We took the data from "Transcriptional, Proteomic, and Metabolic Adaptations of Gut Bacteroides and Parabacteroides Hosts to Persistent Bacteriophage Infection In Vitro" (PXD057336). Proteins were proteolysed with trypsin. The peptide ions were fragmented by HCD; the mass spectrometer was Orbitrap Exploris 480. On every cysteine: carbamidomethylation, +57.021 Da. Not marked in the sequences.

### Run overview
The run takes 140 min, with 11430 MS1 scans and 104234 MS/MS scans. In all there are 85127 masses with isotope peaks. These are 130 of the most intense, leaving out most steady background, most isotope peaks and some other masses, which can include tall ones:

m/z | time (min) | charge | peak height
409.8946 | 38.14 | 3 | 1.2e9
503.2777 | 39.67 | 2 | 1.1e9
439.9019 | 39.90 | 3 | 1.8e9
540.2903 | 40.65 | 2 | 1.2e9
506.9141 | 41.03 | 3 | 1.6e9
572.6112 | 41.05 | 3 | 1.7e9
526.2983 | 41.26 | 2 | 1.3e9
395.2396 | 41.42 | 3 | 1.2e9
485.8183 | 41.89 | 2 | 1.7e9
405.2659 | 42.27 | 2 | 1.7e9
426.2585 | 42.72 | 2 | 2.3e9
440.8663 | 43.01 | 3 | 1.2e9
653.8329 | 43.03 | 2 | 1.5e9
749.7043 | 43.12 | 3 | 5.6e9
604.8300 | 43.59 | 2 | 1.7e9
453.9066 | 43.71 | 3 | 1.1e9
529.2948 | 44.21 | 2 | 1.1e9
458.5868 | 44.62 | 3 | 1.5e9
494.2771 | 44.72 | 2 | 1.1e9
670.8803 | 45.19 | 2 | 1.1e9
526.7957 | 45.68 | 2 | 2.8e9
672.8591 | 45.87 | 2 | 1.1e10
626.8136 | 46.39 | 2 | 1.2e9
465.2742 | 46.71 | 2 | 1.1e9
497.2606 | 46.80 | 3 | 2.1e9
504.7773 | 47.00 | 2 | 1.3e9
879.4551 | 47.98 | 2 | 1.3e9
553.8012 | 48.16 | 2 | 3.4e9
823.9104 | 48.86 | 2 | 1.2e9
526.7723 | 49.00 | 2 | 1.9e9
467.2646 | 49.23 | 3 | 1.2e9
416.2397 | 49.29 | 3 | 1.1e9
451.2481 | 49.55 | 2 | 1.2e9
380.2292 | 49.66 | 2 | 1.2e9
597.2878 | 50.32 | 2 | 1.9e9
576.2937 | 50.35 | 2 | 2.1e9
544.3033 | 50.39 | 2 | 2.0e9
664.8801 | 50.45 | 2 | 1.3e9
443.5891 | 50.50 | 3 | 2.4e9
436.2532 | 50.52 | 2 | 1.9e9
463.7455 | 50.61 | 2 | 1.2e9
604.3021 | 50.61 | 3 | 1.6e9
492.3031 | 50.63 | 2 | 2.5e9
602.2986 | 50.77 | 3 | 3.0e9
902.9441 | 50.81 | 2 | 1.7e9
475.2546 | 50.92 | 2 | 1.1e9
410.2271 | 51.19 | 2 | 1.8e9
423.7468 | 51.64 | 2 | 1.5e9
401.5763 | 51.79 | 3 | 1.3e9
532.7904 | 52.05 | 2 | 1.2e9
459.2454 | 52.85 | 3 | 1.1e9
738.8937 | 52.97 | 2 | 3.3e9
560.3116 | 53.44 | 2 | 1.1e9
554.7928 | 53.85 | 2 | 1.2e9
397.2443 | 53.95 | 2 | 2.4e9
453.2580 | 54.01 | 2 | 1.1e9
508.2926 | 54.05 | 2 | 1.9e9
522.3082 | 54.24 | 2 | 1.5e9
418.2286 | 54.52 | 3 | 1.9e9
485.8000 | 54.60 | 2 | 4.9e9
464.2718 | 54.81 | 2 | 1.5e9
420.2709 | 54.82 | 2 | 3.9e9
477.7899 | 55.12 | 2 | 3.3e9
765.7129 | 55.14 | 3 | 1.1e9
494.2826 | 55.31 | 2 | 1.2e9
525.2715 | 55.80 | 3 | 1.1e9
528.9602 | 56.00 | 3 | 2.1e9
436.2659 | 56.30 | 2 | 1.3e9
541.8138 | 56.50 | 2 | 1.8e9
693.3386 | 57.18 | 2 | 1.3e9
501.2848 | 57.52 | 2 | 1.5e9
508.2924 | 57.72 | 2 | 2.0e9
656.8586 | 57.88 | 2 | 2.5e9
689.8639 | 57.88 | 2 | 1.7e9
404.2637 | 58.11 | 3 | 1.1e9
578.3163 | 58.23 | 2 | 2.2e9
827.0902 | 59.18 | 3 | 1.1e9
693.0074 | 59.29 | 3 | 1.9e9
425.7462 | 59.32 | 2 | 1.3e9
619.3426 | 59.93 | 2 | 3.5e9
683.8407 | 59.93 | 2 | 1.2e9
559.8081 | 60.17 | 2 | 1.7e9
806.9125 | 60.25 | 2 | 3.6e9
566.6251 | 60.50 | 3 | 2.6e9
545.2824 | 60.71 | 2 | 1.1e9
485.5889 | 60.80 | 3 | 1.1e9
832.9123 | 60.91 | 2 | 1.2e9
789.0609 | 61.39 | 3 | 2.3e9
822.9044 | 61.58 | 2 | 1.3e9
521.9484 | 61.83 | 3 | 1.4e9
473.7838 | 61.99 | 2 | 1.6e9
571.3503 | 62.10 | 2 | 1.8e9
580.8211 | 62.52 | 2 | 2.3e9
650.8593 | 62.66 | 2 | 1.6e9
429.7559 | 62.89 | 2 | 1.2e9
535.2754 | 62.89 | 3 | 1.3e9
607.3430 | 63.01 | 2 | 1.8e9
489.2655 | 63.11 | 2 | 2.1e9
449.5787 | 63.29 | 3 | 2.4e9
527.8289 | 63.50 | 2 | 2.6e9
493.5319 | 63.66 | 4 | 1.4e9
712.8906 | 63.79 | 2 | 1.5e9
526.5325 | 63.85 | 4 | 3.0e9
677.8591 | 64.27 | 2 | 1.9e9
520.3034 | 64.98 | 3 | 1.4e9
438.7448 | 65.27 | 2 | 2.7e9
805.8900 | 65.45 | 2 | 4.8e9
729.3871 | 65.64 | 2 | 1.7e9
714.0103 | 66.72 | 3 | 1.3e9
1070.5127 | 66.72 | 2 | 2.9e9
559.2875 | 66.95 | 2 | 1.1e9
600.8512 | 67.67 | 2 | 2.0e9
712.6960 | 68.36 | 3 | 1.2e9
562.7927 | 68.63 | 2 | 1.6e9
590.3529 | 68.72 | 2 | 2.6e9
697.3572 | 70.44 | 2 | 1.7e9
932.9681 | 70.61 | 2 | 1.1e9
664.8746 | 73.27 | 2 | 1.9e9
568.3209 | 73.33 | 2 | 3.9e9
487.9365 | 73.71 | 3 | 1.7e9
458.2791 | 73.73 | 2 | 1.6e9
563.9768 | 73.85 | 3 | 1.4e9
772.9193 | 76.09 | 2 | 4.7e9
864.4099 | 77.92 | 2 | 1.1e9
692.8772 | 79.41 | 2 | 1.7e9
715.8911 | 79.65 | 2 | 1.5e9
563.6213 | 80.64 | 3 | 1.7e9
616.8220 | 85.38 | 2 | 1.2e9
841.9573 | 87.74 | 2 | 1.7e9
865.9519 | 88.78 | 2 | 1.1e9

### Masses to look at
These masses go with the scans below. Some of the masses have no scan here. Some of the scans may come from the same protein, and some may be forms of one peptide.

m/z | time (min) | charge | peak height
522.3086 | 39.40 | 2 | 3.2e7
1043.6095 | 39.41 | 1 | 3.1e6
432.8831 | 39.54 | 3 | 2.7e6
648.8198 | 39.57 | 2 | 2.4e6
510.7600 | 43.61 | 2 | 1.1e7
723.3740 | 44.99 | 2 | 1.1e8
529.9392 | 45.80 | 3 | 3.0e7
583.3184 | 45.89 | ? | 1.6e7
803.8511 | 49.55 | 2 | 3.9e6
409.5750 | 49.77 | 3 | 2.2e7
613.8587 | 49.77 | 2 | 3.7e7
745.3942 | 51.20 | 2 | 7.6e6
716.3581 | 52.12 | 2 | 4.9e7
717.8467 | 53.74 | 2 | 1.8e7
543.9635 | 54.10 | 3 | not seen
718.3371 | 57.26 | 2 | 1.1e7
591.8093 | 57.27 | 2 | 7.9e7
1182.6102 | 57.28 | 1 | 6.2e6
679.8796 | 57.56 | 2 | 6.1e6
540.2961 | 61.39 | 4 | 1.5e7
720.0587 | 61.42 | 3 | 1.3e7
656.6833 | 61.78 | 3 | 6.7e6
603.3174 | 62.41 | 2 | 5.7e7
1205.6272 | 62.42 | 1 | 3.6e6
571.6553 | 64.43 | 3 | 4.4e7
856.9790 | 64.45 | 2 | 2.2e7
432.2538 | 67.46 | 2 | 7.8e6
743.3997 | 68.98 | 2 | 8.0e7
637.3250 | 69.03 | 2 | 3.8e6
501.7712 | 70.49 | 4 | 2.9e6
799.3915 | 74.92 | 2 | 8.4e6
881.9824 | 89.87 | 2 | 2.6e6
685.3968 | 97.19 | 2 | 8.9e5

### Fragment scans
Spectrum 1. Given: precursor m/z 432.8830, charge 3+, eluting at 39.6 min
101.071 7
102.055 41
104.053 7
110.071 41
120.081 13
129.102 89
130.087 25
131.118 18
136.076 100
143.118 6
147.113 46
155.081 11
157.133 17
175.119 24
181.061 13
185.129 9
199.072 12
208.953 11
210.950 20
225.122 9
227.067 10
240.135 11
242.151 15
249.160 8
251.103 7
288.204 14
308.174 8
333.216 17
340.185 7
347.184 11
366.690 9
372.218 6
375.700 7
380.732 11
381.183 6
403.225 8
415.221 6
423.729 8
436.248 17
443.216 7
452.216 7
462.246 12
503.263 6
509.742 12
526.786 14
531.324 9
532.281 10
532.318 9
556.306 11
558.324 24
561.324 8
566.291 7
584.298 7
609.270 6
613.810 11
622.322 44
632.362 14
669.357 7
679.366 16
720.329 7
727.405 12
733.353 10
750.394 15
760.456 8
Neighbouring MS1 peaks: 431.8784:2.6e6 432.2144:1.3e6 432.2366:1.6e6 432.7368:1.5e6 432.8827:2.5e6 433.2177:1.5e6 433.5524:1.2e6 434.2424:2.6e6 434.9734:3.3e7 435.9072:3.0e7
Ions assigned:
  147.11 y1
  333.22 y3
  561.32 y5
  632.36 y6
  760.46 y7
  380.73 y7++
  526.79 y9++
  584.30 y10++
  129.10 y1-H2O
  130.09 y1-NH3
  308.17 y6-NH3++
  372.22 y7-NH3++
  436.25 y8-H2O++
  227.07 b2-H2O
  102.06 a1
  415.22 int(EVSV)
  136.08 Imm-Y
Proposed sequence: EDYEKAEVSVK (prob. 0.99)
Protein: Efflux RND transporter periplasmic adaptor subunit (DWX27_13775, A0A3E4ILM9, Bacteroides intestinalis)

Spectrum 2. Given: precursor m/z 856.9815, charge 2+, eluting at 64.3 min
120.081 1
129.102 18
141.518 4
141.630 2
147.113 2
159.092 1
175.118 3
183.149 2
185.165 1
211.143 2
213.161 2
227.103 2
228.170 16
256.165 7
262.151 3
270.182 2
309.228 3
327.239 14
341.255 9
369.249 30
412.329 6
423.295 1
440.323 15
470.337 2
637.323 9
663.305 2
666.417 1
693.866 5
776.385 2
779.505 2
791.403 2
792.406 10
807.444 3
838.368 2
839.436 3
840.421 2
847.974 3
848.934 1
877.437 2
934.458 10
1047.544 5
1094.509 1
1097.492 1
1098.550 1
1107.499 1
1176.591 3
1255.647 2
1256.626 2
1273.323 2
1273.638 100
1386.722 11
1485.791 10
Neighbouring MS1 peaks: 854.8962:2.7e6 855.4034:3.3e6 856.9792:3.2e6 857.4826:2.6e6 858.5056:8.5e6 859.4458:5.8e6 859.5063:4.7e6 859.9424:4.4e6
Ions assigned:
  175.12 y1
  262.15 y2
  663.31 y6
  776.39 y7
  877.44 y8
  934.46 y9
  1047.54 y10
  1176.59 y11
  1273.64 y12
  637.32 y12++
  1386.72 y13
  693.87 y13++
  1485.79 y14
  807.44 y15++
  228.17 b2
  327.24 b3
  440.32 b4
  666.42 b6
  779.51 b7
  211.14 b2-NH3
  309.23 b3-H2O
  423.30 b4-NH3
  412.33 a4
  847.97 parent-H2O++
  185.17 int(VI-CO)
  213.16 int(VI)
  227.10 int(PE)
  341.26 int(KVI)
Proposed sequence: VKVIPELGTLNSAESR (prob. 0.99)
Protein: Efflux RND transporter periplasmic adaptor subunit (DWX27_13775, A0A3E4ILM9, Bacteroides intestinalis)

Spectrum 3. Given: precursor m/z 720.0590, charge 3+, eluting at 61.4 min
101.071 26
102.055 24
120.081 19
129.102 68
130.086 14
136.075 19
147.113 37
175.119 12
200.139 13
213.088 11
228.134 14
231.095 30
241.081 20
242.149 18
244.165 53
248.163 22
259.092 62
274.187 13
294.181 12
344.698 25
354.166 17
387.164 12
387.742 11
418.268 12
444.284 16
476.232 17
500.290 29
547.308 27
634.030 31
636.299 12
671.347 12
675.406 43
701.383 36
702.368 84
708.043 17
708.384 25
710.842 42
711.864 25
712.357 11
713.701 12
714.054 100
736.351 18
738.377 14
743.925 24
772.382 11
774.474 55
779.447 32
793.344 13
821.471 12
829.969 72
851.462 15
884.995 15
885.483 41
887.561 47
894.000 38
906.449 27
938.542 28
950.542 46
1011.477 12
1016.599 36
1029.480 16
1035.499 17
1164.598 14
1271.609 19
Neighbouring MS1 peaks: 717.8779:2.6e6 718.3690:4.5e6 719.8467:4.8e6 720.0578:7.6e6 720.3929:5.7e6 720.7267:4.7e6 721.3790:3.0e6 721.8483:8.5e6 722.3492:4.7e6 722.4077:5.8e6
Ions assigned:
  147.11 y1
  248.16 y2
  418.27 y4
  547.31 y5
  675.41 y6
  774.47 y7
  387.74 y7++
  887.56 y8
  444.28 y8++
  1016.60 y9
  743.93 y13++
  779.45 y14++
  829.97 y15++
  894.00 y16++
  950.54 y17++
  634.03 y17+++
  259.09 b2
  1029.48 b9
  1271.61 b11
  636.30 b11++
  129.10 y1-H2O
  130.09 y1-NH3
  500.29 y9-NH3++
  885.00 y16-H2O++
  885.48 y16-NH3++
  241.08 b2-H2O
  354.17 b3-H2O
  1011.48 b9-H2O
  102.06 a1
  231.10 a2
  714.05 parent-H2O+++
  200.14 int(AK)
  228.13 int(NL)
  242.15 int(LQ)
  101.07 Imm-Q
Proposed sequence: EELQTAKDNLEIVKEGITK (prob. 0.99)
Protein: Efflux RND transporter periplasmic adaptor subunit (DWX27_13775, A0A3E4ILM9, Bacteroides intestinalis)

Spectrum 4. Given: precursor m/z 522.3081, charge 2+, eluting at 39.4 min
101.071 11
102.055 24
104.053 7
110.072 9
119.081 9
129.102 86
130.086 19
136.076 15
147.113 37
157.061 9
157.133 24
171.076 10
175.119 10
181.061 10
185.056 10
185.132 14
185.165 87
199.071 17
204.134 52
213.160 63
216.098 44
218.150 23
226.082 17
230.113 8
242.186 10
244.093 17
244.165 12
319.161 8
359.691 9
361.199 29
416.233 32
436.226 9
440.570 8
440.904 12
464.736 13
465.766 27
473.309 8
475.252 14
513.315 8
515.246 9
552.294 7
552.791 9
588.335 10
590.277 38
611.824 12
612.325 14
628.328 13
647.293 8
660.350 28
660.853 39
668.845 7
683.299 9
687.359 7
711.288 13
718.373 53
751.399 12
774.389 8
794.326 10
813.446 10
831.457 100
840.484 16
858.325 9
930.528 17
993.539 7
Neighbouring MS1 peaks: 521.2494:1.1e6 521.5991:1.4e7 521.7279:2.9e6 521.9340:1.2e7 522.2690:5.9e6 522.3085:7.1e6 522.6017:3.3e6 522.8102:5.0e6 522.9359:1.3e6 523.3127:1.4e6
Ions assigned:
  147.11 y1
  204.13 y2
  319.16 y3
  475.25 y5
  590.28 y6
  718.37 y7
  359.69 y7++
  831.46 y8
  416.23 y8++
  930.53 y9
  465.77 y9++
  213.16 b2
  840.48 b8
  129.10 y1-H2O
  130.09 y1-NH3
  813.45 y8-H2O
  185.17 a2
  242.19 int(IK)
Proposed sequence: IVIKDGVDGK (prob. 0.99)
Protein: Efflux RND transporter periplasmic adaptor subunit (DWX27_13775, A0A3E4ILM9, Bacteroides intestinalis)
Likely also present: NEPTQNKYDAALAK [z=3] - y2 218.15, b2 244.09, y5 473.31, y6 588.34, y7 751.40, y9 993.54

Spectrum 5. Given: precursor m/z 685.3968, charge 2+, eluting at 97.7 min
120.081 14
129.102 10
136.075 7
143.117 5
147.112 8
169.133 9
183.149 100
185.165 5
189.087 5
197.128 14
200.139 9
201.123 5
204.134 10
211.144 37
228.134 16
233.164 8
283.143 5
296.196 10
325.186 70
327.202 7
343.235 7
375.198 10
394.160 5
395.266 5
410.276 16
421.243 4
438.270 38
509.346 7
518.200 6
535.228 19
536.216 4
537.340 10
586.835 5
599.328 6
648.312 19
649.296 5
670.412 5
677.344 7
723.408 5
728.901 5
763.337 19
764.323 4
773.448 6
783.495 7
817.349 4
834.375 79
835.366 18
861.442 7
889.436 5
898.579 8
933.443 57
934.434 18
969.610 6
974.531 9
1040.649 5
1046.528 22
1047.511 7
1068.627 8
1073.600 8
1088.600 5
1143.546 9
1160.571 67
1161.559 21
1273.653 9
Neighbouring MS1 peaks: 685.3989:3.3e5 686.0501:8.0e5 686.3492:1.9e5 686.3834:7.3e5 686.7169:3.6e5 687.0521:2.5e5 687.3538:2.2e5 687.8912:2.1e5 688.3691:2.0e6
Ions assigned:
  147.11 y1
  343.24 y3
  670.41 y6
  783.50 y7
  1068.63 y10
  189.09 b2
  129.10 y1-H2O
Proposed sequence: STIDGLILDVPVK (prob. 0.90)
Protein: Efflux RND transporter periplasmic adaptor subunit (DWX27_13775, A0A3E4ILM9, Bacteroides intestinalis)

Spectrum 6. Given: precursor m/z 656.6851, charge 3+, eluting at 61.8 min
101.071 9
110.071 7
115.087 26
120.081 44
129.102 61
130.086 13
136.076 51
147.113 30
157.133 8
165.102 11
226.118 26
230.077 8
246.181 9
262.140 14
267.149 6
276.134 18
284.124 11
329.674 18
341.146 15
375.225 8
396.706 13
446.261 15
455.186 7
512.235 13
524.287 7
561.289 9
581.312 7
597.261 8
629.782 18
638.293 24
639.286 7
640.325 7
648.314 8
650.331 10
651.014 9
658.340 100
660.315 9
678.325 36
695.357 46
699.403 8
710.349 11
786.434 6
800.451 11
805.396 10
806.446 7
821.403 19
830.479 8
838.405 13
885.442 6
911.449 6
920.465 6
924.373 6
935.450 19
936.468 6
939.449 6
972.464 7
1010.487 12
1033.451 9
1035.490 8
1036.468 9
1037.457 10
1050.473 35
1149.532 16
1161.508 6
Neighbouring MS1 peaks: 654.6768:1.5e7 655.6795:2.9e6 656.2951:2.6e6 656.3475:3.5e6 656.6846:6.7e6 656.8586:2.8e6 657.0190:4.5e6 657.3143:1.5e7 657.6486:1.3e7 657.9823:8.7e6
Ions assigned:
  147.11 y1
  246.18 y2
  597.26 b5
  710.35 b6
  838.41 b7
  939.45 b8
  1010.49 b9
  805.40 b14++
  129.10 y1-H2O
  130.09 y1-NH3
  561.29 b10-NH3++
  651.01 parent-NH3+++
  101.07 Imm-Q
Proposed sequence: [Gln->pyro-Glu]-QAREELQTAKDNLEIVK (prob. 0.90)
Protein: Efflux RND transporter periplasmic adaptor subunit (DWX27_13775, A0A3E4ILM9, Bacteroides intestinalis)
Likely also present: KFFTGNPQDNYPDALDK [z=3] - y2 262.14, y3 375.23, y4 446.26, b4 524.29, b5 581.31, y6 658.34, y7 821.40, b8 920.47, y8 935.45, b9 1035.49, y9 1050.47, b10 1149.53

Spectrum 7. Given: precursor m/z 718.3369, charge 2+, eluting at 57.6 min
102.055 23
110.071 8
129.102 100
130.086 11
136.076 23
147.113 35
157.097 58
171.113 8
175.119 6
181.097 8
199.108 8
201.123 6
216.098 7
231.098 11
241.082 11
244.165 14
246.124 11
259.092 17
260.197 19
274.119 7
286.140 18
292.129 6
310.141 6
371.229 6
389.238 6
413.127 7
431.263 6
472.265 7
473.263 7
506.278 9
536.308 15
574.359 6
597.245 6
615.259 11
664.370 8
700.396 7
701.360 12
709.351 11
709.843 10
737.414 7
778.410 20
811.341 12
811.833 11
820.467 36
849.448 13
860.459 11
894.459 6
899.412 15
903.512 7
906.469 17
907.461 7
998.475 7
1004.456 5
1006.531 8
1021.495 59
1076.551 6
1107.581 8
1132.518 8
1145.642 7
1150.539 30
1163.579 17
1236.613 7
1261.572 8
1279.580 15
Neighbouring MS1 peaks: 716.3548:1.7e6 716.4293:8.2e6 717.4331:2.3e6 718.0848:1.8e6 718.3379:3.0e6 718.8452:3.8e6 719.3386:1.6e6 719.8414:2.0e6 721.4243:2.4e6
Ions assigned:
  147.11 y1
  260.20 y2
  389.24 y3
  536.31 y4
  664.37 y5
  778.41 y6
  849.45 y7
  906.47 y8
  1021.50 y9
  1150.54 y10
  1279.58 y11
  157.10 b2
  286.14 b3
  130.09 y1-NH3
  371.23 y3-H2O
  1132.52 y10-H2O
  1261.57 y11-H2O
  129.10 a2
  231.10 int(EE-CO)
  241.08 int(EE-H2O)
  259.09 int(EE)
  102.06 Imm-E
Proposed sequence: GVEEN[Deamidated]GANQFEIK (prob. 0.99)
Protein: Efflux RND transporter periplasmic adaptor subunit (DWX27_13775, A0A3E4ILM9, Bacteroides intestinalis)

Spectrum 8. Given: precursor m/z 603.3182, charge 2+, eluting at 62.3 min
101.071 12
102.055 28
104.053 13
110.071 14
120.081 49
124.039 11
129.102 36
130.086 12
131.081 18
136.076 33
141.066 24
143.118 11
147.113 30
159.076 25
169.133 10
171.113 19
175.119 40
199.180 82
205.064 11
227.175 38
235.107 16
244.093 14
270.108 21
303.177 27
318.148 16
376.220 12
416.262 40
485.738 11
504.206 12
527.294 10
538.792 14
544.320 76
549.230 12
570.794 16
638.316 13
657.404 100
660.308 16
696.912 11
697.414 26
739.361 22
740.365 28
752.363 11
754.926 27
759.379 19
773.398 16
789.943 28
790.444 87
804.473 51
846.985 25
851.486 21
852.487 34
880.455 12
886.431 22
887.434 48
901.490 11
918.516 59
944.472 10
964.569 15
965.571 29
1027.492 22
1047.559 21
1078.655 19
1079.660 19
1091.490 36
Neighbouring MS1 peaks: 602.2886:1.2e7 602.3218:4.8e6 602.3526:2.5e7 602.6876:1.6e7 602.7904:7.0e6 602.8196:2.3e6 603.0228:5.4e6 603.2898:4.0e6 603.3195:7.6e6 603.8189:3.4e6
Ions assigned:
  175.12 y1
  303.18 y2
  416.26 y3
  544.32 y4
  657.40 y5
  804.47 y6
  918.52 y7
  1047.56 y8
  159.08 b2
  549.23 b5
  527.29 y4-NH3
  901.49 y7-NH3
  141.07 b2-H2O
  270.11 b3-H2O
  886.43 b8-NH3
  131.08 a2
  101.07 Imm-Q
  102.06 Imm-E
  120.08 Imm-F
Proposed sequence: ASENFLQLQR (prob. 0.99)
Protein: LemA family protein (HMPREF2531_00391, A0A139LUI5, Bacteroides intestinalis)
Likely also present: IGM[Oxidation]FTFDTQK [z=2] - y1 147.11, b2 171.11, b3 318.15, y3 376.22, y5 638.32, y6 739.36

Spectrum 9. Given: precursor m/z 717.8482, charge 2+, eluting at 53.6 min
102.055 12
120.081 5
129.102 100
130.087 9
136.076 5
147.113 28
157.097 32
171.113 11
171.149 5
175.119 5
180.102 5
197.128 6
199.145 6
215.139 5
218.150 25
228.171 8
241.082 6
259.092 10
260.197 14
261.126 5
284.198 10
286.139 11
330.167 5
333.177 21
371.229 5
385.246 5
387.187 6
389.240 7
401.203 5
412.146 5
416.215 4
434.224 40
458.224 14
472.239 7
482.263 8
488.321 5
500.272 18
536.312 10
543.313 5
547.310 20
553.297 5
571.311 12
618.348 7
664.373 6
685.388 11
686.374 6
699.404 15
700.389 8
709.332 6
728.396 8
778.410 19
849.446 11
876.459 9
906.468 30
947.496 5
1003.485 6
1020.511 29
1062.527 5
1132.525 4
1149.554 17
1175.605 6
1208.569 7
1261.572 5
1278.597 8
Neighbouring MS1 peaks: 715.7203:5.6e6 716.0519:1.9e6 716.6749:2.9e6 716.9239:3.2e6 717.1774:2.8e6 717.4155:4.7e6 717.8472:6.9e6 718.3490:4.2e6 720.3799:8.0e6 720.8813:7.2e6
Against scan 7, the neutral mass is about 0.98 Da lighter. The peaks in common include scan 7's y1, y2, y3, y4, y5, y6, y7 and y8. Shifted by that mass: that scan's y9 to 1020.51, y10 to 1149.55, y11 to 1278.60.
Ions assigned:
  147.11 y1
  260.20 y2
  389.24 y3
  536.31 y4
  664.37 y5
  778.41 y6
  849.45 y7
  906.47 y8
  1020.51 y9
  1149.55 y10
  1278.60 y11
  157.10 b2
  286.14 b3
  130.09 y1-NH3
  371.23 y3-H2O
  1003.49 y9-NH3
  1132.53 y10-NH3
  1261.57 y11-NH3
  129.10 a2
  709.33 parent-NH3++
  241.08 int(EE-H2O)
  259.09 int(EE)
  102.06 Imm-E
  120.08 Imm-F
Proposed sequence: GVEENGANQFEIK (prob. 0.99)
Protein: Efflux RND transporter periplasmic adaptor subunit (DWX27_13775, A0A3E4ILM9, Bacteroides intestinalis)

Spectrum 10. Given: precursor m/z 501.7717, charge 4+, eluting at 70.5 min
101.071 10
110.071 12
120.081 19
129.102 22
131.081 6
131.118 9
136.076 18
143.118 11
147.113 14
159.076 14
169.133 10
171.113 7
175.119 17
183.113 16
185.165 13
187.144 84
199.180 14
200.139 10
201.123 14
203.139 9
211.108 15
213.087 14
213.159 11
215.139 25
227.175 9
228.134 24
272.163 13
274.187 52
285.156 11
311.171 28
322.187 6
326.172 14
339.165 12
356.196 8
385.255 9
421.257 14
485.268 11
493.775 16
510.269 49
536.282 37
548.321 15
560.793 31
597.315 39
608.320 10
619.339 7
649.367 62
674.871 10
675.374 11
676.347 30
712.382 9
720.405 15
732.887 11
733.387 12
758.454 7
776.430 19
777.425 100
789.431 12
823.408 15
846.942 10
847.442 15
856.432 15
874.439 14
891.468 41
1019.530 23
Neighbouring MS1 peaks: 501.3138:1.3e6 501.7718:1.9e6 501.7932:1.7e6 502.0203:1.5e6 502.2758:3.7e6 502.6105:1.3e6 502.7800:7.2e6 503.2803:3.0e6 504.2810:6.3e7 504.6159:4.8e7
Ions assigned:
  175.12 y1
  676.35 y12++
  732.89 y13++
  789.43 y14++
  846.94 y15++
  597.32 y16+++
  215.14 b2
  187.14 a2
  101.07 Imm-Q
  110.07 Imm-H
  733.39 y13++ 13C
  847.44 y15++ 13C
Proposed sequence: TLPDLIHEGRDVIANGQR (prob. 0.90)
Protein: 8-amino-7-oxononanoate synthase (EAJ06_16610, A0A4Q5HAX9, Bacteroides intestinalis)

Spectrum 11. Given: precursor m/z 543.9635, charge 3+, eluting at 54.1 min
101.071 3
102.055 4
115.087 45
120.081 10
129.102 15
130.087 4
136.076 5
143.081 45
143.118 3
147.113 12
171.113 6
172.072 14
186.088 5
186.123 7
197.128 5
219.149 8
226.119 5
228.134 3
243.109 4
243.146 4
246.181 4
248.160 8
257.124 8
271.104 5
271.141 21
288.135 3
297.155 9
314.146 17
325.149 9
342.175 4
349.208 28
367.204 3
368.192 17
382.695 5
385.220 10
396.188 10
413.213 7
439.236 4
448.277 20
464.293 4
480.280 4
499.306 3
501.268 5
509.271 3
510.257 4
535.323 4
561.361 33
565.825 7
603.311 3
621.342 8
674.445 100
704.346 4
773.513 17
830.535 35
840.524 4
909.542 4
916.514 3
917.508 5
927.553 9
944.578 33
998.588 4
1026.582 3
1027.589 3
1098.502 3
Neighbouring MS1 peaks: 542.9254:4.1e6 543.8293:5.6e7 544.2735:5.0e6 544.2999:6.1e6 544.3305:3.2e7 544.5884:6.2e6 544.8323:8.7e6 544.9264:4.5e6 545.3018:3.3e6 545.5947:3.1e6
Relative to scan 3, this peptide measures about 528.29 Da lighter. Shared peaks include that scan's y1. Shifted by that mass, divided by the ion's charge: scan 3's y7 to 246.18 (y2 here), y15++ to 565.83 (y10++ here).
Ions assigned:
  147.11 y1
  246.18 y2
  565.83 y10++
  129.10 y1-H2O
  130.09 y1-NH3
  621.34 y11-NH3++
  102.06 a1
  101.07 Imm-Q
Proposed sequence: EELQTAKDNLEIVK (prob. 0.60); alternatively something else (prob. 0.40)
Protein: Efflux RND transporter periplasmic adaptor subunit (DWX27_13775, A0A3E4ILM9, Bacteroides intestinalis), if the peptide is right

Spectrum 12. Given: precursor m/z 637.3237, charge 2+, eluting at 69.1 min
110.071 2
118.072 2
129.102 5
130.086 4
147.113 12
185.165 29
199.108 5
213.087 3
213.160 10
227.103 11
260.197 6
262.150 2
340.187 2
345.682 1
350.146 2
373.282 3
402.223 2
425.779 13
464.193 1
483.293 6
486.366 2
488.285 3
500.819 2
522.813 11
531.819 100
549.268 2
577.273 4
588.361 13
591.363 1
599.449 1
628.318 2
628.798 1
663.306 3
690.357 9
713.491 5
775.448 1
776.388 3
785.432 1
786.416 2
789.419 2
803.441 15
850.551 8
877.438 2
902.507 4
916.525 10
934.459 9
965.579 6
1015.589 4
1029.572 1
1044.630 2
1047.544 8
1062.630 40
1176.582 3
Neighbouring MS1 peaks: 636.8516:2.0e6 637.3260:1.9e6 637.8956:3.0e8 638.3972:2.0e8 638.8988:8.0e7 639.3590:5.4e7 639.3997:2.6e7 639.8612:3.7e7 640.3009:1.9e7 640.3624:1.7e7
Against scan 2, this peptide measures about 439.32 Da lighter. Shared peaks include that scan's y2, y6, y7, y8, y9, y10 and y11. Shifted by that mass: that scan's b6 to 227.10 (b2 here), b7 to 340.19 (b3 here).
Ions assigned:
  262.15 y2
  549.27 y5
  663.31 y6
  776.39 y7
  877.44 y8
  934.46 y9
  1047.54 y10
  1176.58 y11
  227.10 b2
  340.19 b3
  199.11 a2
  628.32 parent-H2O++
Proposed sequence: PELGTLNSAESR (prob. 0.90)
Protein: Efflux RND transporter periplasmic adaptor subunit (DWX27_13775, A0A3E4ILM9, Bacteroides intestinalis)

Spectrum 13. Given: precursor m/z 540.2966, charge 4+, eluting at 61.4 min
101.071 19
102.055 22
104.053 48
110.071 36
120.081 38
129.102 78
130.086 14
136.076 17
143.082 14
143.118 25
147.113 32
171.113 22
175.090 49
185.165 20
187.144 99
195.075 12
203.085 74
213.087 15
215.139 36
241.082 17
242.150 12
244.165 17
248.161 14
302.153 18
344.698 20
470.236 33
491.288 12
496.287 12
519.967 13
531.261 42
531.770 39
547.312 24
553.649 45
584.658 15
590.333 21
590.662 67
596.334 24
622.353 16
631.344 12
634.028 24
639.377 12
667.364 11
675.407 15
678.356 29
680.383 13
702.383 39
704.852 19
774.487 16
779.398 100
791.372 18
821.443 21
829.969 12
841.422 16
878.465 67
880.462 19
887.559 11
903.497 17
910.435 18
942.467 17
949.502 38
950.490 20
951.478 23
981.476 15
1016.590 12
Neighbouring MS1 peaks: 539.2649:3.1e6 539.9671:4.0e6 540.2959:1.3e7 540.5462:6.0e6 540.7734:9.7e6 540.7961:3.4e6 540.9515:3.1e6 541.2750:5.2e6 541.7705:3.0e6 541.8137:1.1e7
The same neutral mass as scan 3, at another charge and at about the same time. The peaks in common include that scan's y1, y2, y5, y6, y8, y9, y15++ and y17+++.
Ions assigned:
  147.11 y1
  248.16 y2
  547.31 y5
  675.41 y6
  887.56 y8
  1016.59 y9
  496.29 y13+++
  519.97 y14+++
  829.97 y15++
  553.65 y15+++
  596.33 y16+++
  634.03 y17+++
  129.10 y1-H2O
  130.09 y1-NH3
  241.08 b2-H2O
  102.06 a1
  101.07 Imm-Q
Proposed sequence: EELQTAKDNLEIVKEGITK (prob. 0.99)
Protein: Efflux RND transporter periplasmic adaptor subunit (DWX27_13775, A0A3E4ILM9, Bacteroides intestinalis)

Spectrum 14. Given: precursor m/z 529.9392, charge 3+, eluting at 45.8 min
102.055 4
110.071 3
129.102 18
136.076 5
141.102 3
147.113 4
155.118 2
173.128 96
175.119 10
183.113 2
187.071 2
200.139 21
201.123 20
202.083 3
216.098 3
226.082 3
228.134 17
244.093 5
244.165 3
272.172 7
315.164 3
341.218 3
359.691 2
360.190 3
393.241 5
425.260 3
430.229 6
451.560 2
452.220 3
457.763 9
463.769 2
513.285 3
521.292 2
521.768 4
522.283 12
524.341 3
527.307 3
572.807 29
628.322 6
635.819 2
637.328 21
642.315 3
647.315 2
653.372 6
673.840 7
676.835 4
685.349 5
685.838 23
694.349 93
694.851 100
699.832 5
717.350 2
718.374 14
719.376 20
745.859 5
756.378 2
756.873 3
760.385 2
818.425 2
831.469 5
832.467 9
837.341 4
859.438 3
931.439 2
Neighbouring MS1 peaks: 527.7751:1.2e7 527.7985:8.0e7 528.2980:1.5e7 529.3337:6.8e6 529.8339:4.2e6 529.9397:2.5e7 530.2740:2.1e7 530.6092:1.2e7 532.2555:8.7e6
Ions assigned:
  175.12 y1
  393.24 y7++
  457.76 y8++
  522.28 y9++
  572.81 y10++
  637.33 y11++
  694.35 y12++
  201.12 b2
  315.16 b3
  527.31 y5-NH3
  628.32 y11-H2O++
  685.35 y12-H2O++
  685.84 y12-NH3++
  183.11 b2-H2O
  173.13 a2
  200.14 int(LN-CO)
  216.10 int(NE-CO)
  226.08 int(NE-H2O)
  228.13 int(LN)
  244.09 int(NE)
  102.06 Imm-E
  694.85 y12++ 13C
Proposed sequence: SLNETEEQLAAARR (prob. 0.99)
Protein: LemA family protein (HMPREF2531_00391, A0A139LUI5, Bacteroides intestinalis)

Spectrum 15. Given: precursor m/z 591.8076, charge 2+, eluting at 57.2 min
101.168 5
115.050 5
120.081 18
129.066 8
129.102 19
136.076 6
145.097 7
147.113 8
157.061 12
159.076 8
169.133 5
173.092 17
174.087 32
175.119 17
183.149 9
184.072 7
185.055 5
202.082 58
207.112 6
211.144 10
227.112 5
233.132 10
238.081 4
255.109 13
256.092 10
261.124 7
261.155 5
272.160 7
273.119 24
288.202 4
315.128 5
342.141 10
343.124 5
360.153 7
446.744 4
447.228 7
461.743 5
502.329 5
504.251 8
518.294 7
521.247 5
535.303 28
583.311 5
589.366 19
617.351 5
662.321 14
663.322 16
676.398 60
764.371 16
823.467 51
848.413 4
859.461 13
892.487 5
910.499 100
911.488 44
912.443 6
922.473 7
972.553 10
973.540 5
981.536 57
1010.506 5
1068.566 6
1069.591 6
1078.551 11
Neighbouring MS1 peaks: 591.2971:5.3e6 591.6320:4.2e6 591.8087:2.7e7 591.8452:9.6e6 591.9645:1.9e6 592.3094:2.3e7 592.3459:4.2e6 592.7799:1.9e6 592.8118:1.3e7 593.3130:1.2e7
Ions assigned:
  175.12 y1
  288.20 y2
  502.33 y4
  589.37 y5
  676.40 y6
  823.47 y7
  910.50 y8
  981.54 y9
  1068.57 y10
  202.08 b2
  273.12 b3
  360.15 b4
  892.49 y8-H2O
  446.74 y8-H2O++
  184.07 b2-H2O
  185.06 b2-NH3
  255.11 b3-H2O
  256.09 b3-NH3
  342.14 b4-H2O
  343.12 b4-NH3
  174.09 a2
  159.08 int(SA)
  120.08 Imm-F
Proposed sequence: NSASFSSTLIR (prob. 0.99)
Protein: Efflux RND transporter periplasmic adaptor subunit (DWX27_13775, A0A3E4ILM9, Bacteroides intestinalis)

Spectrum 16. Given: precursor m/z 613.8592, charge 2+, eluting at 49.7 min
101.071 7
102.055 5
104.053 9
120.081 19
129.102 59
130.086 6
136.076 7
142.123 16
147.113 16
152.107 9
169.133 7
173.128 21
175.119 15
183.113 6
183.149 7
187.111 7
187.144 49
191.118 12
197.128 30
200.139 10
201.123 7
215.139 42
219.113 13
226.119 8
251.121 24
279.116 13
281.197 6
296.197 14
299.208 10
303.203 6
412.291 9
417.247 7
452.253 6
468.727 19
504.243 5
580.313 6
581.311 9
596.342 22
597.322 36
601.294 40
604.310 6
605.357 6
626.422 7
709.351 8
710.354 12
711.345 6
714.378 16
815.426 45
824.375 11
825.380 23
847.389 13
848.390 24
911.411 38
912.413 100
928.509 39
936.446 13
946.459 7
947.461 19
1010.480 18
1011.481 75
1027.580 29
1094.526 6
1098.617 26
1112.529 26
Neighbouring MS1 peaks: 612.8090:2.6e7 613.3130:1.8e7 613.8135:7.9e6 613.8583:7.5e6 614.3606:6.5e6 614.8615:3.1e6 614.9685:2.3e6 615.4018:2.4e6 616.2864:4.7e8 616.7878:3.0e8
Ions assigned:
  175.12 y1
  504.24 y4
  601.29 y5
  714.38 y6
  815.43 y7
  928.51 y8
  1027.58 y9
  1098.62 y10
  200.14 b2
  299.21 b3
  412.29 b4
  626.42 b6
  183.11 b2-NH3
  281.20 b3-H2O
  102.06 Imm-E
Proposed sequence: KAVLTIPEAER (prob. 0.99)
Protein: LemA family protein (HMPREF2531_00391, A0A139LUI5, Bacteroides intestinalis)
Likely also present: LTVSDEYNGVK [z=2] - y1 147.11, b2 215.14, y3 303.20, y4 417.25, y5 580.31, y6 709.35, y7 824.38, y8 911.41, y9 1010.48

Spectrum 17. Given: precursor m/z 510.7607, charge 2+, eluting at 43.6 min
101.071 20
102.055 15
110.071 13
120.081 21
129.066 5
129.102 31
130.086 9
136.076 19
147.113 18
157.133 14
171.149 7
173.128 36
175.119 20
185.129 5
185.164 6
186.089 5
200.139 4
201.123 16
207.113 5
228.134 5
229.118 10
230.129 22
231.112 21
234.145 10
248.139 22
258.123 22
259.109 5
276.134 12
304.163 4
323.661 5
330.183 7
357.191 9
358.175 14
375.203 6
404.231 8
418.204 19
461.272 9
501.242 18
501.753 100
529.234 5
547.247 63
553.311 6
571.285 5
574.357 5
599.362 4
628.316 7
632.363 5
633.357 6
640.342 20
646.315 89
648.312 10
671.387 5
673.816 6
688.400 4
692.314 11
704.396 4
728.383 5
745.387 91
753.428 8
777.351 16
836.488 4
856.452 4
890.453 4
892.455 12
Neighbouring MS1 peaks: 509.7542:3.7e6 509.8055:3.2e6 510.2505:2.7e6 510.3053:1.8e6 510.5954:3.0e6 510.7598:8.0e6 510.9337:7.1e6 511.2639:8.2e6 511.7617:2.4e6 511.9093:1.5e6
Ions assigned:
  175.12 y1
  304.16 y2
  418.20 y3
  547.25 y4
  646.32 y5
  323.66 y5++
  745.39 y6
  892.46 y7
  276.13 b2
  375.20 b3
  529.23 y4-H2O
  258.12 b2-H2O
  259.11 b2-NH3
  357.19 b3-H2O
  358.18 b3-NH3
  101.07 a1
  248.14 a2
  501.75 parent-H2O++
  229.12 int(VE)
  102.06 Imm-E
  120.08 Imm-F
Proposed sequence: QFVVENER (prob. 0.99)
Protein: Uncharacterized protein (EAJ06_08320, A0A4V1YVL1, Bacteroides intestinalis)
Likely also present: SLQQNSQGNINISK [z=3] - y1 147.11, b2 201.12, y2 234.15, y4 461.27, b5 571.29, y5 574.36, y6 688.40

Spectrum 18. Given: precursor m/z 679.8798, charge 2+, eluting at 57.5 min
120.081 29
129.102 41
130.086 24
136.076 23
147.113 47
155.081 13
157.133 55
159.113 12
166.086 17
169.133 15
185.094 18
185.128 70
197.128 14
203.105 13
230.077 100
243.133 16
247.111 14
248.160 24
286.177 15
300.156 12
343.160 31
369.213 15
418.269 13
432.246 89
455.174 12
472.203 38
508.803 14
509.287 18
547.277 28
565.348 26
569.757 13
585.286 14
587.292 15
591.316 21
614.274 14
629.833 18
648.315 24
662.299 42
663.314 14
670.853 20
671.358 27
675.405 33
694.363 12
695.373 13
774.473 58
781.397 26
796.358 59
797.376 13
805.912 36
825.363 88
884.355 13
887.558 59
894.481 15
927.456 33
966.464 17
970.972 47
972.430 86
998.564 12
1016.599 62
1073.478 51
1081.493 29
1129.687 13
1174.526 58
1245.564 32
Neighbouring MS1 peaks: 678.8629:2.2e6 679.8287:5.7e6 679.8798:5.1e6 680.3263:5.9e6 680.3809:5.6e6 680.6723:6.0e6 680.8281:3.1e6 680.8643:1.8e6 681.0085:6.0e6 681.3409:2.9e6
Compared with scan 3, the neutral mass is about 799.41 Da lighter. Shared peaks include that scan's y1, y2, y4, y6, y7, y8 and y9. Moved by the same mass: scan 3's b9 to 230.08 (b2 here), b11 to 472.20 (b4 here).
Ions assigned:
  147.11 y1
  248.16 y2
  418.27 y4
  675.41 y6
  774.47 y7
  887.56 y8
  1016.60 y9
  508.80 y9++
  1129.69 y10
  565.35 y10++
  230.08 b2
  343.16 b3
  472.20 b4
  585.29 b5
  129.10 y1-H2O
  130.09 y1-NH3
  455.17 b4-NH3
  671.36 parent-NH3++
  300.16 int(EGI)
Proposed sequence: DNLEIVKEGITK (prob. 0.99)
Protein: Efflux RND transporter periplasmic adaptor subunit (DWX27_13775, A0A3E4ILM9, Bacteroides intestinalis)
Likely also present: IATTFYDDPTSK [z=2] - b2 185.13, b3 286.18, y4 432.25, y6 662.30, y7 825.36, y8 972.43, y9 1073.48, y10 1174.53, y11 1245.56

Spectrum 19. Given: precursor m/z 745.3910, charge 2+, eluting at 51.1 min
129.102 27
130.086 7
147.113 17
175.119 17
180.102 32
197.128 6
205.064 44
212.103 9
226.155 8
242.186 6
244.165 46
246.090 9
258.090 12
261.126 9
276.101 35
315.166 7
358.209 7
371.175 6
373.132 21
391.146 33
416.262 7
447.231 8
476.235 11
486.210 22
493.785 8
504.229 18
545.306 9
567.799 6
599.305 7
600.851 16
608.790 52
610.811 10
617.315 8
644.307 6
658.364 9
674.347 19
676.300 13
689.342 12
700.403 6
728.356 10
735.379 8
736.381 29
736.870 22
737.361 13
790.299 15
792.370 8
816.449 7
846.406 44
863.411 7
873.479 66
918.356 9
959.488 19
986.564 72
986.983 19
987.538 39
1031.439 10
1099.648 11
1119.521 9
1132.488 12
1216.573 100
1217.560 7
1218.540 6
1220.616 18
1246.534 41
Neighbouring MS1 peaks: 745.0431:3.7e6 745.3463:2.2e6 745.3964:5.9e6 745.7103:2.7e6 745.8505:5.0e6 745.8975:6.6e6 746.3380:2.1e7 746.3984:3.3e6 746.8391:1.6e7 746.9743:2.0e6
Ions assigned:
  175.12 y1
  416.26 y3
  545.31 y4
  674.35 y5
  873.48 y7
  986.56 y8
  493.79 y8++
  1099.65 y9
  600.85 y10++
  658.36 y11++
  391.15 b4
  504.23 b5
  617.32 b6
  816.45 b8
  728.36 y6-NH3
  373.13 b4-H2O
  599.31 b6-H2O
  476.24 a5
Proposed sequence: SSDTILKAEELQR (prob. 0.90)
Protein: 8-amino-7-oxononanoate synthase (EAJ06_16610, A0A4Q5HAX9, Bacteroides intestinalis)
Likely also present: M[Oxidation]GAPCIGINDSGGAR [z=2] - b2 205.06, b3 276.10, y5 447.23, y7 676.30, y9 846.41, y10 959.49, y11 1119.52, y12 1216.57

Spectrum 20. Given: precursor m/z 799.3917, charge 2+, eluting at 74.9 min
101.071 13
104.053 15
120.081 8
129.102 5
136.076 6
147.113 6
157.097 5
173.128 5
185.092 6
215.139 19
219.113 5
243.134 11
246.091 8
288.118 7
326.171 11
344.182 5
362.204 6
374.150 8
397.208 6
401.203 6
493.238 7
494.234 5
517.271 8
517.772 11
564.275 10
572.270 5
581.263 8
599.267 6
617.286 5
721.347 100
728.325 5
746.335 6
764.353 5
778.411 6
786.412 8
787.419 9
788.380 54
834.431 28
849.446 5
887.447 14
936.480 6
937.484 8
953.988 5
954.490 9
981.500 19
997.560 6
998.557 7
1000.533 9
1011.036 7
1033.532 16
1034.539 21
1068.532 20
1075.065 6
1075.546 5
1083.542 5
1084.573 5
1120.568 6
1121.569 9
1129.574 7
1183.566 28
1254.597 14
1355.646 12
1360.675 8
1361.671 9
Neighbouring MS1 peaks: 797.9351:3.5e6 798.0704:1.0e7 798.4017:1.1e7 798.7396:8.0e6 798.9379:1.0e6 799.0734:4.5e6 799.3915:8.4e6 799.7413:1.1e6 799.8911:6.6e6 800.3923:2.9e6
Ions assigned:
  721.35 y7
  834.43 y8
  981.50 y9
  1068.53 y10
  1183.57 y11
  1254.60 y12
  1355.65 y13
  243.13 b2
  344.18 b3
  764.35 b7
  326.17 b3-H2O
  397.21 b4-H2O
  599.27 b6-H2O
  746.34 b7-H2O
  215.14 a2
  288.12 int(TAD)
  401.20 int(LTAD)
  120.08 Imm-F
Proposed sequence: ELTADSFLPTSSSSR (prob. 0.99)
Protein: 8-amino-7-oxononanoate synthase (EAJ06_16610, A0A4Q5HAX9, Bacteroides intestinalis)
Likely also present: MNQLSDRLNSLSPSATLAMSQK [z=3] - y1 147.11, b2 246.09, y3 362.20, b3 374.15, y7 778.41, y8 849.45, y9 936.48, y10 1033.53, y11 1120.57

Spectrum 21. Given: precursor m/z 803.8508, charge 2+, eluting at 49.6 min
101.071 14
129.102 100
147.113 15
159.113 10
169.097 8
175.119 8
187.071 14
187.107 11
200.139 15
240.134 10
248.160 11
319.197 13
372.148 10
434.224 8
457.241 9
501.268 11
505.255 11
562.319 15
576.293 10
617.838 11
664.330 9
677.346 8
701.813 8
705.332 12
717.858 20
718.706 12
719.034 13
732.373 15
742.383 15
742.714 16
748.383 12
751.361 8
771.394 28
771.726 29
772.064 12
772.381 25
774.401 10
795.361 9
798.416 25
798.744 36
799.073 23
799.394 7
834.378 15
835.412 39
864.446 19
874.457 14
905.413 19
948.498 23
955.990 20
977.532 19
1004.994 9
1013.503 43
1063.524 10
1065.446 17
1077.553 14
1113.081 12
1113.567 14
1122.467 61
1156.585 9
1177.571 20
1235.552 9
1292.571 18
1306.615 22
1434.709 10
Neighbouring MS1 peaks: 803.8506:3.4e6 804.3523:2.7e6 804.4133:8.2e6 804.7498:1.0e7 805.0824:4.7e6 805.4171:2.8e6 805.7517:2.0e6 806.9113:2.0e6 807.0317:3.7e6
Ions assigned:
  175.12 y1
  505.26 y4
  576.29 y5
  705.33 y6
  834.38 y7
  905.41 y8
  1065.45 y9
  1122.47 y10
  1235.55 y11
  1292.57 y12
  187.07 b2
  372.15 b4
  701.81 y13-H2O++
  101.07 Imm-Q
Proposed sequence: GEQGLGCAEEAGCIR (prob. 0.99)
Protein: 8-amino-7-oxononanoate synthase (EAJ06_16610, A0A4Q5HAX9, Bacteroides intestinalis)

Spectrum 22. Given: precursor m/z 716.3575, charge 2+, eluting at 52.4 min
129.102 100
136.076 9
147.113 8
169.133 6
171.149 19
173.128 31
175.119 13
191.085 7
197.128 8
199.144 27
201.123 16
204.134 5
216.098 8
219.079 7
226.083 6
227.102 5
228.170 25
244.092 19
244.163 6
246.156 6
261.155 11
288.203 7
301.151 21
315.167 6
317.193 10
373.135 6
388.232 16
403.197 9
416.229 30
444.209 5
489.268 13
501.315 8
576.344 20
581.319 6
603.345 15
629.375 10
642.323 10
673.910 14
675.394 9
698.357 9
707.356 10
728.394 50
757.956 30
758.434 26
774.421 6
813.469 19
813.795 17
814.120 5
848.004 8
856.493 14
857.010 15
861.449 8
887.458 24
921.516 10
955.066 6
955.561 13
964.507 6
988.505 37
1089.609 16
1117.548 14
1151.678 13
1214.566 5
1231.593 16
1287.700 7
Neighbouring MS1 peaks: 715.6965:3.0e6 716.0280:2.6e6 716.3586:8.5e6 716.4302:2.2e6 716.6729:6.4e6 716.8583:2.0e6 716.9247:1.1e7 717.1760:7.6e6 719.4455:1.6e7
Relative to scan 14, this peptide measures about 156.10 Da lighter. Recurring here: scan 14's b2, b3 and y1.
Ions assigned:
  175.12 y1
  246.16 y2
  317.19 y3
  388.23 y4
  501.32 y5
  629.38 y6
  887.46 y8
  988.51 y9
  1117.55 y10
  1231.59 y11
  201.12 b2
  315.17 b3
  444.21 b4
  1214.57 y11-NH3
  173.13 a2
  707.36 parent-H2O++
Proposed sequence: SLNETEEQLAAAR (prob. 0.99)
Protein: LemA family protein (HMPREF2531_00391, A0A139LUI5, Bacteroides intestinalis)
Likely also present: VVVKPVTRPTTPAPAPTPVVKPAAPSTGK [z=4] - y1 147.11, b2 199.14, y2 204.13, y5 489.27, y8 728.39, y9 856.49, y10 955.56, y12 1151.68

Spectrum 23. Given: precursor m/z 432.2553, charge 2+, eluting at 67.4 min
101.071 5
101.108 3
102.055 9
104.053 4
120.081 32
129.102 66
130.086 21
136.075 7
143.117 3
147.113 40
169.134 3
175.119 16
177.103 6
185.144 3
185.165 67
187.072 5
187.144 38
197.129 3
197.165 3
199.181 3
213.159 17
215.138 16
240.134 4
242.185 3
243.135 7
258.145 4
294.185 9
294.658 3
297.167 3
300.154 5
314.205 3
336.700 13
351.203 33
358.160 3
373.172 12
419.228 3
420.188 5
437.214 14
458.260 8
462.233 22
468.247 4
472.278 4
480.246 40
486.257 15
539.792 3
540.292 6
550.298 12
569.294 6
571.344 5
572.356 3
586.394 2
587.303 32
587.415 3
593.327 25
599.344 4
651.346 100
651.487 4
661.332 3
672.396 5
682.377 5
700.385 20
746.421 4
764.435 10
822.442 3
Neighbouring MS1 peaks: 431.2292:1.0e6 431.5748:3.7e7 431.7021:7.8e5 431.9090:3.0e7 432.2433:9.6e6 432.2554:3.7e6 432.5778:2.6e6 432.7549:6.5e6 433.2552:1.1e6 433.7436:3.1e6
Ions assigned:
  175.12 y1
  437.21 y3
  550.30 y4
  651.35 y5
  764.44 y6
  213.16 b2
  314.21 b3
  420.19 y3-NH3
  746.42 y6-H2O
  185.17 a2
  120.08 Imm-F
Proposed sequence: VITLFDR (prob. 0.80); alternatively VLTLFDR (prob. 0.10)
Protein: Uncharacterized protein (EAJ06_08320, A0A4V1YVL1, Bacteroides intestinalis)
Likely also present: TLKEDILEGFK [z=3] - y1 147.11, b2 215.14, y3 351.20, b4 472.28, y4 480.25, b5 587.30, y5 593.33, b6 700.39

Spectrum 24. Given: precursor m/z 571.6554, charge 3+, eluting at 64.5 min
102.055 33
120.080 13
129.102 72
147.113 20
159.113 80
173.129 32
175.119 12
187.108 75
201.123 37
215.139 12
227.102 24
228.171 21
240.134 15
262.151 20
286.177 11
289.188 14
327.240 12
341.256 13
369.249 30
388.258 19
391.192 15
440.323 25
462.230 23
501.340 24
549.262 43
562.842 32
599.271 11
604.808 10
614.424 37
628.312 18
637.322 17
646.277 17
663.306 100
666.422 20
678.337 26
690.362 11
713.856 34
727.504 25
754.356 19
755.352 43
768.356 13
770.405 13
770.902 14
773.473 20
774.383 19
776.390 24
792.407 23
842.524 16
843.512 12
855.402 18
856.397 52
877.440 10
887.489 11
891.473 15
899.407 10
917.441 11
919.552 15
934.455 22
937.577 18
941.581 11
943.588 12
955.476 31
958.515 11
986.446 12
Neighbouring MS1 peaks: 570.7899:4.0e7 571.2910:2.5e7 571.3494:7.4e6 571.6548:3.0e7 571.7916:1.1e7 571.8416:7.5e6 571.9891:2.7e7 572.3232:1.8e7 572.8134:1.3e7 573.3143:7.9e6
The same neutral mass as scan 2, at another charge and at about the same time. The peaks in common include that scan's b6, y1, y2, y6, y7, y8, y9 and y12++.
Ions assigned:
  175.12 y1
  262.15 y2
  391.19 y3
  462.23 y4
  549.26 y5
  663.31 y6
  776.39 y7
  877.44 y8
  934.46 y9
  637.32 y12++
  228.17 b2
  327.24 b3
  440.32 b4
  666.42 b6
  937.58 b9
  646.28 y6-NH3
  917.44 y9-NH3
  628.31 y12-H2O++
  919.55 b9-H2O
  341.26 int(KVI)
  102.06 Imm-E
Proposed sequence: VKVIPELGTLNSAESR (prob. 0.99)
Protein: Efflux RND transporter periplasmic adaptor subunit (DWX27_13775, A0A3E4ILM9, Bacteroides intestinalis)

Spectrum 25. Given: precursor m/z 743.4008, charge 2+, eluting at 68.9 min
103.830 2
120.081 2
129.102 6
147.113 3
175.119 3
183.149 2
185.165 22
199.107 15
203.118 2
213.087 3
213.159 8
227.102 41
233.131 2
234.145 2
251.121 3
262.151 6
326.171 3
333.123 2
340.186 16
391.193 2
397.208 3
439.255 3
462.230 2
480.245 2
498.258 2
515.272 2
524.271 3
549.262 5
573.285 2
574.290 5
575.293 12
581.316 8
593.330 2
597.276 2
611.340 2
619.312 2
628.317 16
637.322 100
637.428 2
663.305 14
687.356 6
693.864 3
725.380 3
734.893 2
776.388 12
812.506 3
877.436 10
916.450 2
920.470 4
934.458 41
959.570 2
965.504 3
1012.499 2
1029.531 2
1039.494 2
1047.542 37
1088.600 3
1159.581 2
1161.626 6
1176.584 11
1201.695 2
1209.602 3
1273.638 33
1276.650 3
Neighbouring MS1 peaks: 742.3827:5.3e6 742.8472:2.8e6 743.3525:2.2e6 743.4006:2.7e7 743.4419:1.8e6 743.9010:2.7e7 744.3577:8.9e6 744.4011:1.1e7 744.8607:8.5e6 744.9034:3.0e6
Compared with scan 12, this peptide measures about 212.15 Da heavier. Shared peaks include that scan's y2, y5, y6, y7, y8, y9, y10 and y11. Moved by the same mass: that scan's b2 to 439.26 (b4 here).
Ions assigned:
  175.12 y1
  262.15 y2
  391.19 y3
  462.23 y4
  549.26 y5
  663.31 y6
  776.39 y7
  877.44 y8
  934.46 y9
  1047.54 y10
  524.27 y10++
  1176.58 y11
  1273.64 y12
  637.32 y12++
  693.86 y13++
  213.16 b2
  439.26 b4
  916.45 y9-H2O
  1029.53 y10-H2O
  515.27 y10-H2O++
  628.32 y12-H2O++
  185.17 a2
  199.11 int(PE-CO)
  227.10 int(PE)
  340.19 int(IPE)
  397.21 int(PELG)
  498.26 int(PELGT)
  611.34 int(PELGTL)
Proposed sequence: VIPELGTLNSAESR (prob. 0.99)
Protein: Efflux RND transporter periplasmic adaptor subunit (DWX27_13775, A0A3E4ILM9, Bacteroides intestinalis)

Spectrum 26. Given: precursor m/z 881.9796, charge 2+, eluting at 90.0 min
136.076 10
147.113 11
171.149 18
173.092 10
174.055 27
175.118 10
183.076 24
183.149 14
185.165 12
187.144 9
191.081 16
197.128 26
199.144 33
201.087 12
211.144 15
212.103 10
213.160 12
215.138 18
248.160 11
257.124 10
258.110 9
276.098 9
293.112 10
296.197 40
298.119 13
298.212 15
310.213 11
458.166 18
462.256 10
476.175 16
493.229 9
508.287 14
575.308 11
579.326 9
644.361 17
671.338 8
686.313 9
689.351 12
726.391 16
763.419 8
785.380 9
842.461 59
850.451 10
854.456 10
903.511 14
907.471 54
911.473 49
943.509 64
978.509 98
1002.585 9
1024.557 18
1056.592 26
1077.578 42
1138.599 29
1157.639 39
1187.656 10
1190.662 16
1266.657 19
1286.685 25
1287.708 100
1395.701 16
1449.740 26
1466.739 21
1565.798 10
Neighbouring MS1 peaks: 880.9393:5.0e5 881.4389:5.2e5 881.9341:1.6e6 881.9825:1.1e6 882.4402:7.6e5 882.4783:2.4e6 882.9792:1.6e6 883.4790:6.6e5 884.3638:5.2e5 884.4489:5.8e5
Ions assigned:
  147.11 y1
  575.31 y5
  842.46 y8
  943.51 y9
  1056.59 y10
  1157.64 y11
  579.33 y11++
  1286.69 y12
  1449.74 y13
  215.14 b2
  197.13 b2-H2O
  296.20 b3-H2O
  689.35 b6-H2O
  187.14 a2
  493.23 int(TVYE)
  136.08 Imm-Y
Proposed sequence: ITVYETITPAVADLEK (prob. 0.99)
Protein: Efflux RND transporter periplasmic adaptor subunit (DWX27_13775, A0A3E4ILM9, Bacteroides intestinalis)
Likely also present: VVVAEQNLGQFAGYLR [z=2] - y1 175.12, b2 199.14, b3 298.21, y4 508.29, y6 726.39, y7 854.46, y8 911.47, y9 1024.56, y10 1138.60, y11 1266.66, y12 1395.70, y13 1466.74, y14 1565.80

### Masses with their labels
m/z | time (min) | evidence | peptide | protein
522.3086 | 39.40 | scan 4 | IVIKDGVDGK | Efflux RND transporter periplasmic adaptor subunit (A0A3E4ILM9)
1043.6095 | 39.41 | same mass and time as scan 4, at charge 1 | IVIKDGVDGK | Efflux RND transporter periplasmic adaptor subunit (A0A3E4ILM9)
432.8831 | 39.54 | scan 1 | EDYEKAEVSVK | Efflux RND transporter periplasmic adaptor subunit (A0A3E4ILM9)
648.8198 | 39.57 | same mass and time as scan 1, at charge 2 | EDYEKAEVSVK | Efflux RND transporter periplasmic adaptor subunit (A0A3E4ILM9)
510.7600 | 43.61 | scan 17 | QFVVENER | Uncharacterized protein (A0A4V1YVL1)
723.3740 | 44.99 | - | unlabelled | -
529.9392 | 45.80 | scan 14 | SLNETEEQLAAARR | LemA family protein (A0A139LUI5)
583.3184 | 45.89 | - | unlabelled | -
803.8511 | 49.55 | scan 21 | GEQGLGCAEEAGCIR | 8-amino-7-oxononanoate synthase (A0A4Q5HAX9)
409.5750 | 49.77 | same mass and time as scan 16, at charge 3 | KAVLTIPEAER | LemA family protein (A0A139LUI5)
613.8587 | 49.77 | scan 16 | KAVLTIPEAER | LemA family protein (A0A139LUI5)
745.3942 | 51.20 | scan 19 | SSDTILKAEELQR | 8-amino-7-oxononanoate synthase (A0A4Q5HAX9)
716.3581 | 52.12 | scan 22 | SLNETEEQLAAAR | LemA family protein (A0A139LUI5)
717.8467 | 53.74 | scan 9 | GVEENGANQFEIK | Efflux RND transporter periplasmic adaptor subunit (A0A3E4ILM9)
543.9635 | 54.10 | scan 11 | EELQTAKDNLEIVK (uncertain) | Efflux RND transporter periplasmic adaptor subunit (A0A3E4ILM9), if the peptide is right
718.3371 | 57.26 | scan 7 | GVEEN[Deamidated]GANQFEIK | Efflux RND transporter periplasmic adaptor subunit (A0A3E4ILM9)
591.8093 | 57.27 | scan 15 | NSASFSSTLIR | Efflux RND transporter periplasmic adaptor subunit (A0A3E4ILM9)
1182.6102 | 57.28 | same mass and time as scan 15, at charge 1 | NSASFSSTLIR | Efflux RND transporter periplasmic adaptor subunit (A0A3E4ILM9)
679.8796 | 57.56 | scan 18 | DNLEIVKEGITK | Efflux RND transporter periplasmic adaptor subunit (A0A3E4ILM9)
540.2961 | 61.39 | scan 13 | EELQTAKDNLEIVKEGITK | Efflux RND transporter periplasmic adaptor subunit (A0A3E4ILM9)
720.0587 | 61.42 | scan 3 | EELQTAKDNLEIVKEGITK | Efflux RND transporter periplasmic adaptor subunit (A0A3E4ILM9)
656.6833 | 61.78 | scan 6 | [Gln->pyro-Glu]-QAREELQTAKDNLEIVK | Efflux RND transporter periplasmic adaptor subunit (A0A3E4ILM9)
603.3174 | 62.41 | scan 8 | ASENFLQLQR | LemA family protein (A0A139LUI5)
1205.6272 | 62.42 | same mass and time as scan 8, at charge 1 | ASENFLQLQR | LemA family protein (A0A139LUI5)
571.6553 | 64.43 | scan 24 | VKVIPELGTLNSAESR | Efflux RND transporter periplasmic adaptor subunit (A0A3E4ILM9)
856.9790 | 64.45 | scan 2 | VKVIPELGTLNSAESR | Efflux RND transporter periplasmic adaptor subunit (A0A3E4ILM9)
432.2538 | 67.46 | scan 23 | VITLFDR (I or L uncertain) | Uncharacterized protein (A0A4V1YVL1)
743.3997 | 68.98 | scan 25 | VIPELGTLNSAESR | Efflux RND transporter periplasmic adaptor subunit (A0A3E4ILM9)
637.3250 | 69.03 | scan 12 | PELGTLNSAESR | Efflux RND transporter periplasmic adaptor subunit (A0A3E4ILM9)
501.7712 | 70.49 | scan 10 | TLPDLIHEGRDVIANGQR | 8-amino-7-oxononanoate synthase (A0A4Q5HAX9)
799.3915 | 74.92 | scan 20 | ELTADSFLPTSSSSR | 8-amino-7-oxononanoate synthase (A0A4Q5HAX9)
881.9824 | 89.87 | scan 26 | ITVYETITPAVADLEK | Efflux RND transporter periplasmic adaptor subunit (A0A3E4ILM9)
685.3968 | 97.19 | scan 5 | STIDGLILDVPVK | Efflux RND transporter periplasmic adaptor subunit (A0A3E4ILM9)

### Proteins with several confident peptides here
- Scans 1, 2, 3, 4, 5, 6, 7, 9, 12, 13, 15, 18, 24, 25 and 26: 12 peptides of Efflux RND transporter periplasmic adaptor subunit (DWX27_13775, A0A3E4ILM9, Bacteroides intestinalis). These scans cover residues 32-47, 91-106, 136-192, 261-273 and 346-355 of its 366 residues. Scan 11 may belong here too.
- Scans 8, 14, 16 and 22: 4 peptides of LemA family protein (HMPREF2531_00391, A0A139LUI5, Bacteroides intestinalis). These scans cover residues 109-132 and 162-172 of its 183 residues.
- Scans 10, 19, 20 and 21: 4 peptides of 8-amino-7-oxononanoate synthase (EAJ06_16610, A0A4Q5HAX9, Bacteroides intestinalis). These scans cover residues 22-39, 64-78, 217-231 and 331-343 of its 384 residues.
- Scans 17 and 23: 2 peptides of Uncharacterized protein (EAJ06_08320, A0A4V1YVL1, Bacteroides intestinalis). These scans cover residues 296-303 and 311-317 of its 586 residues.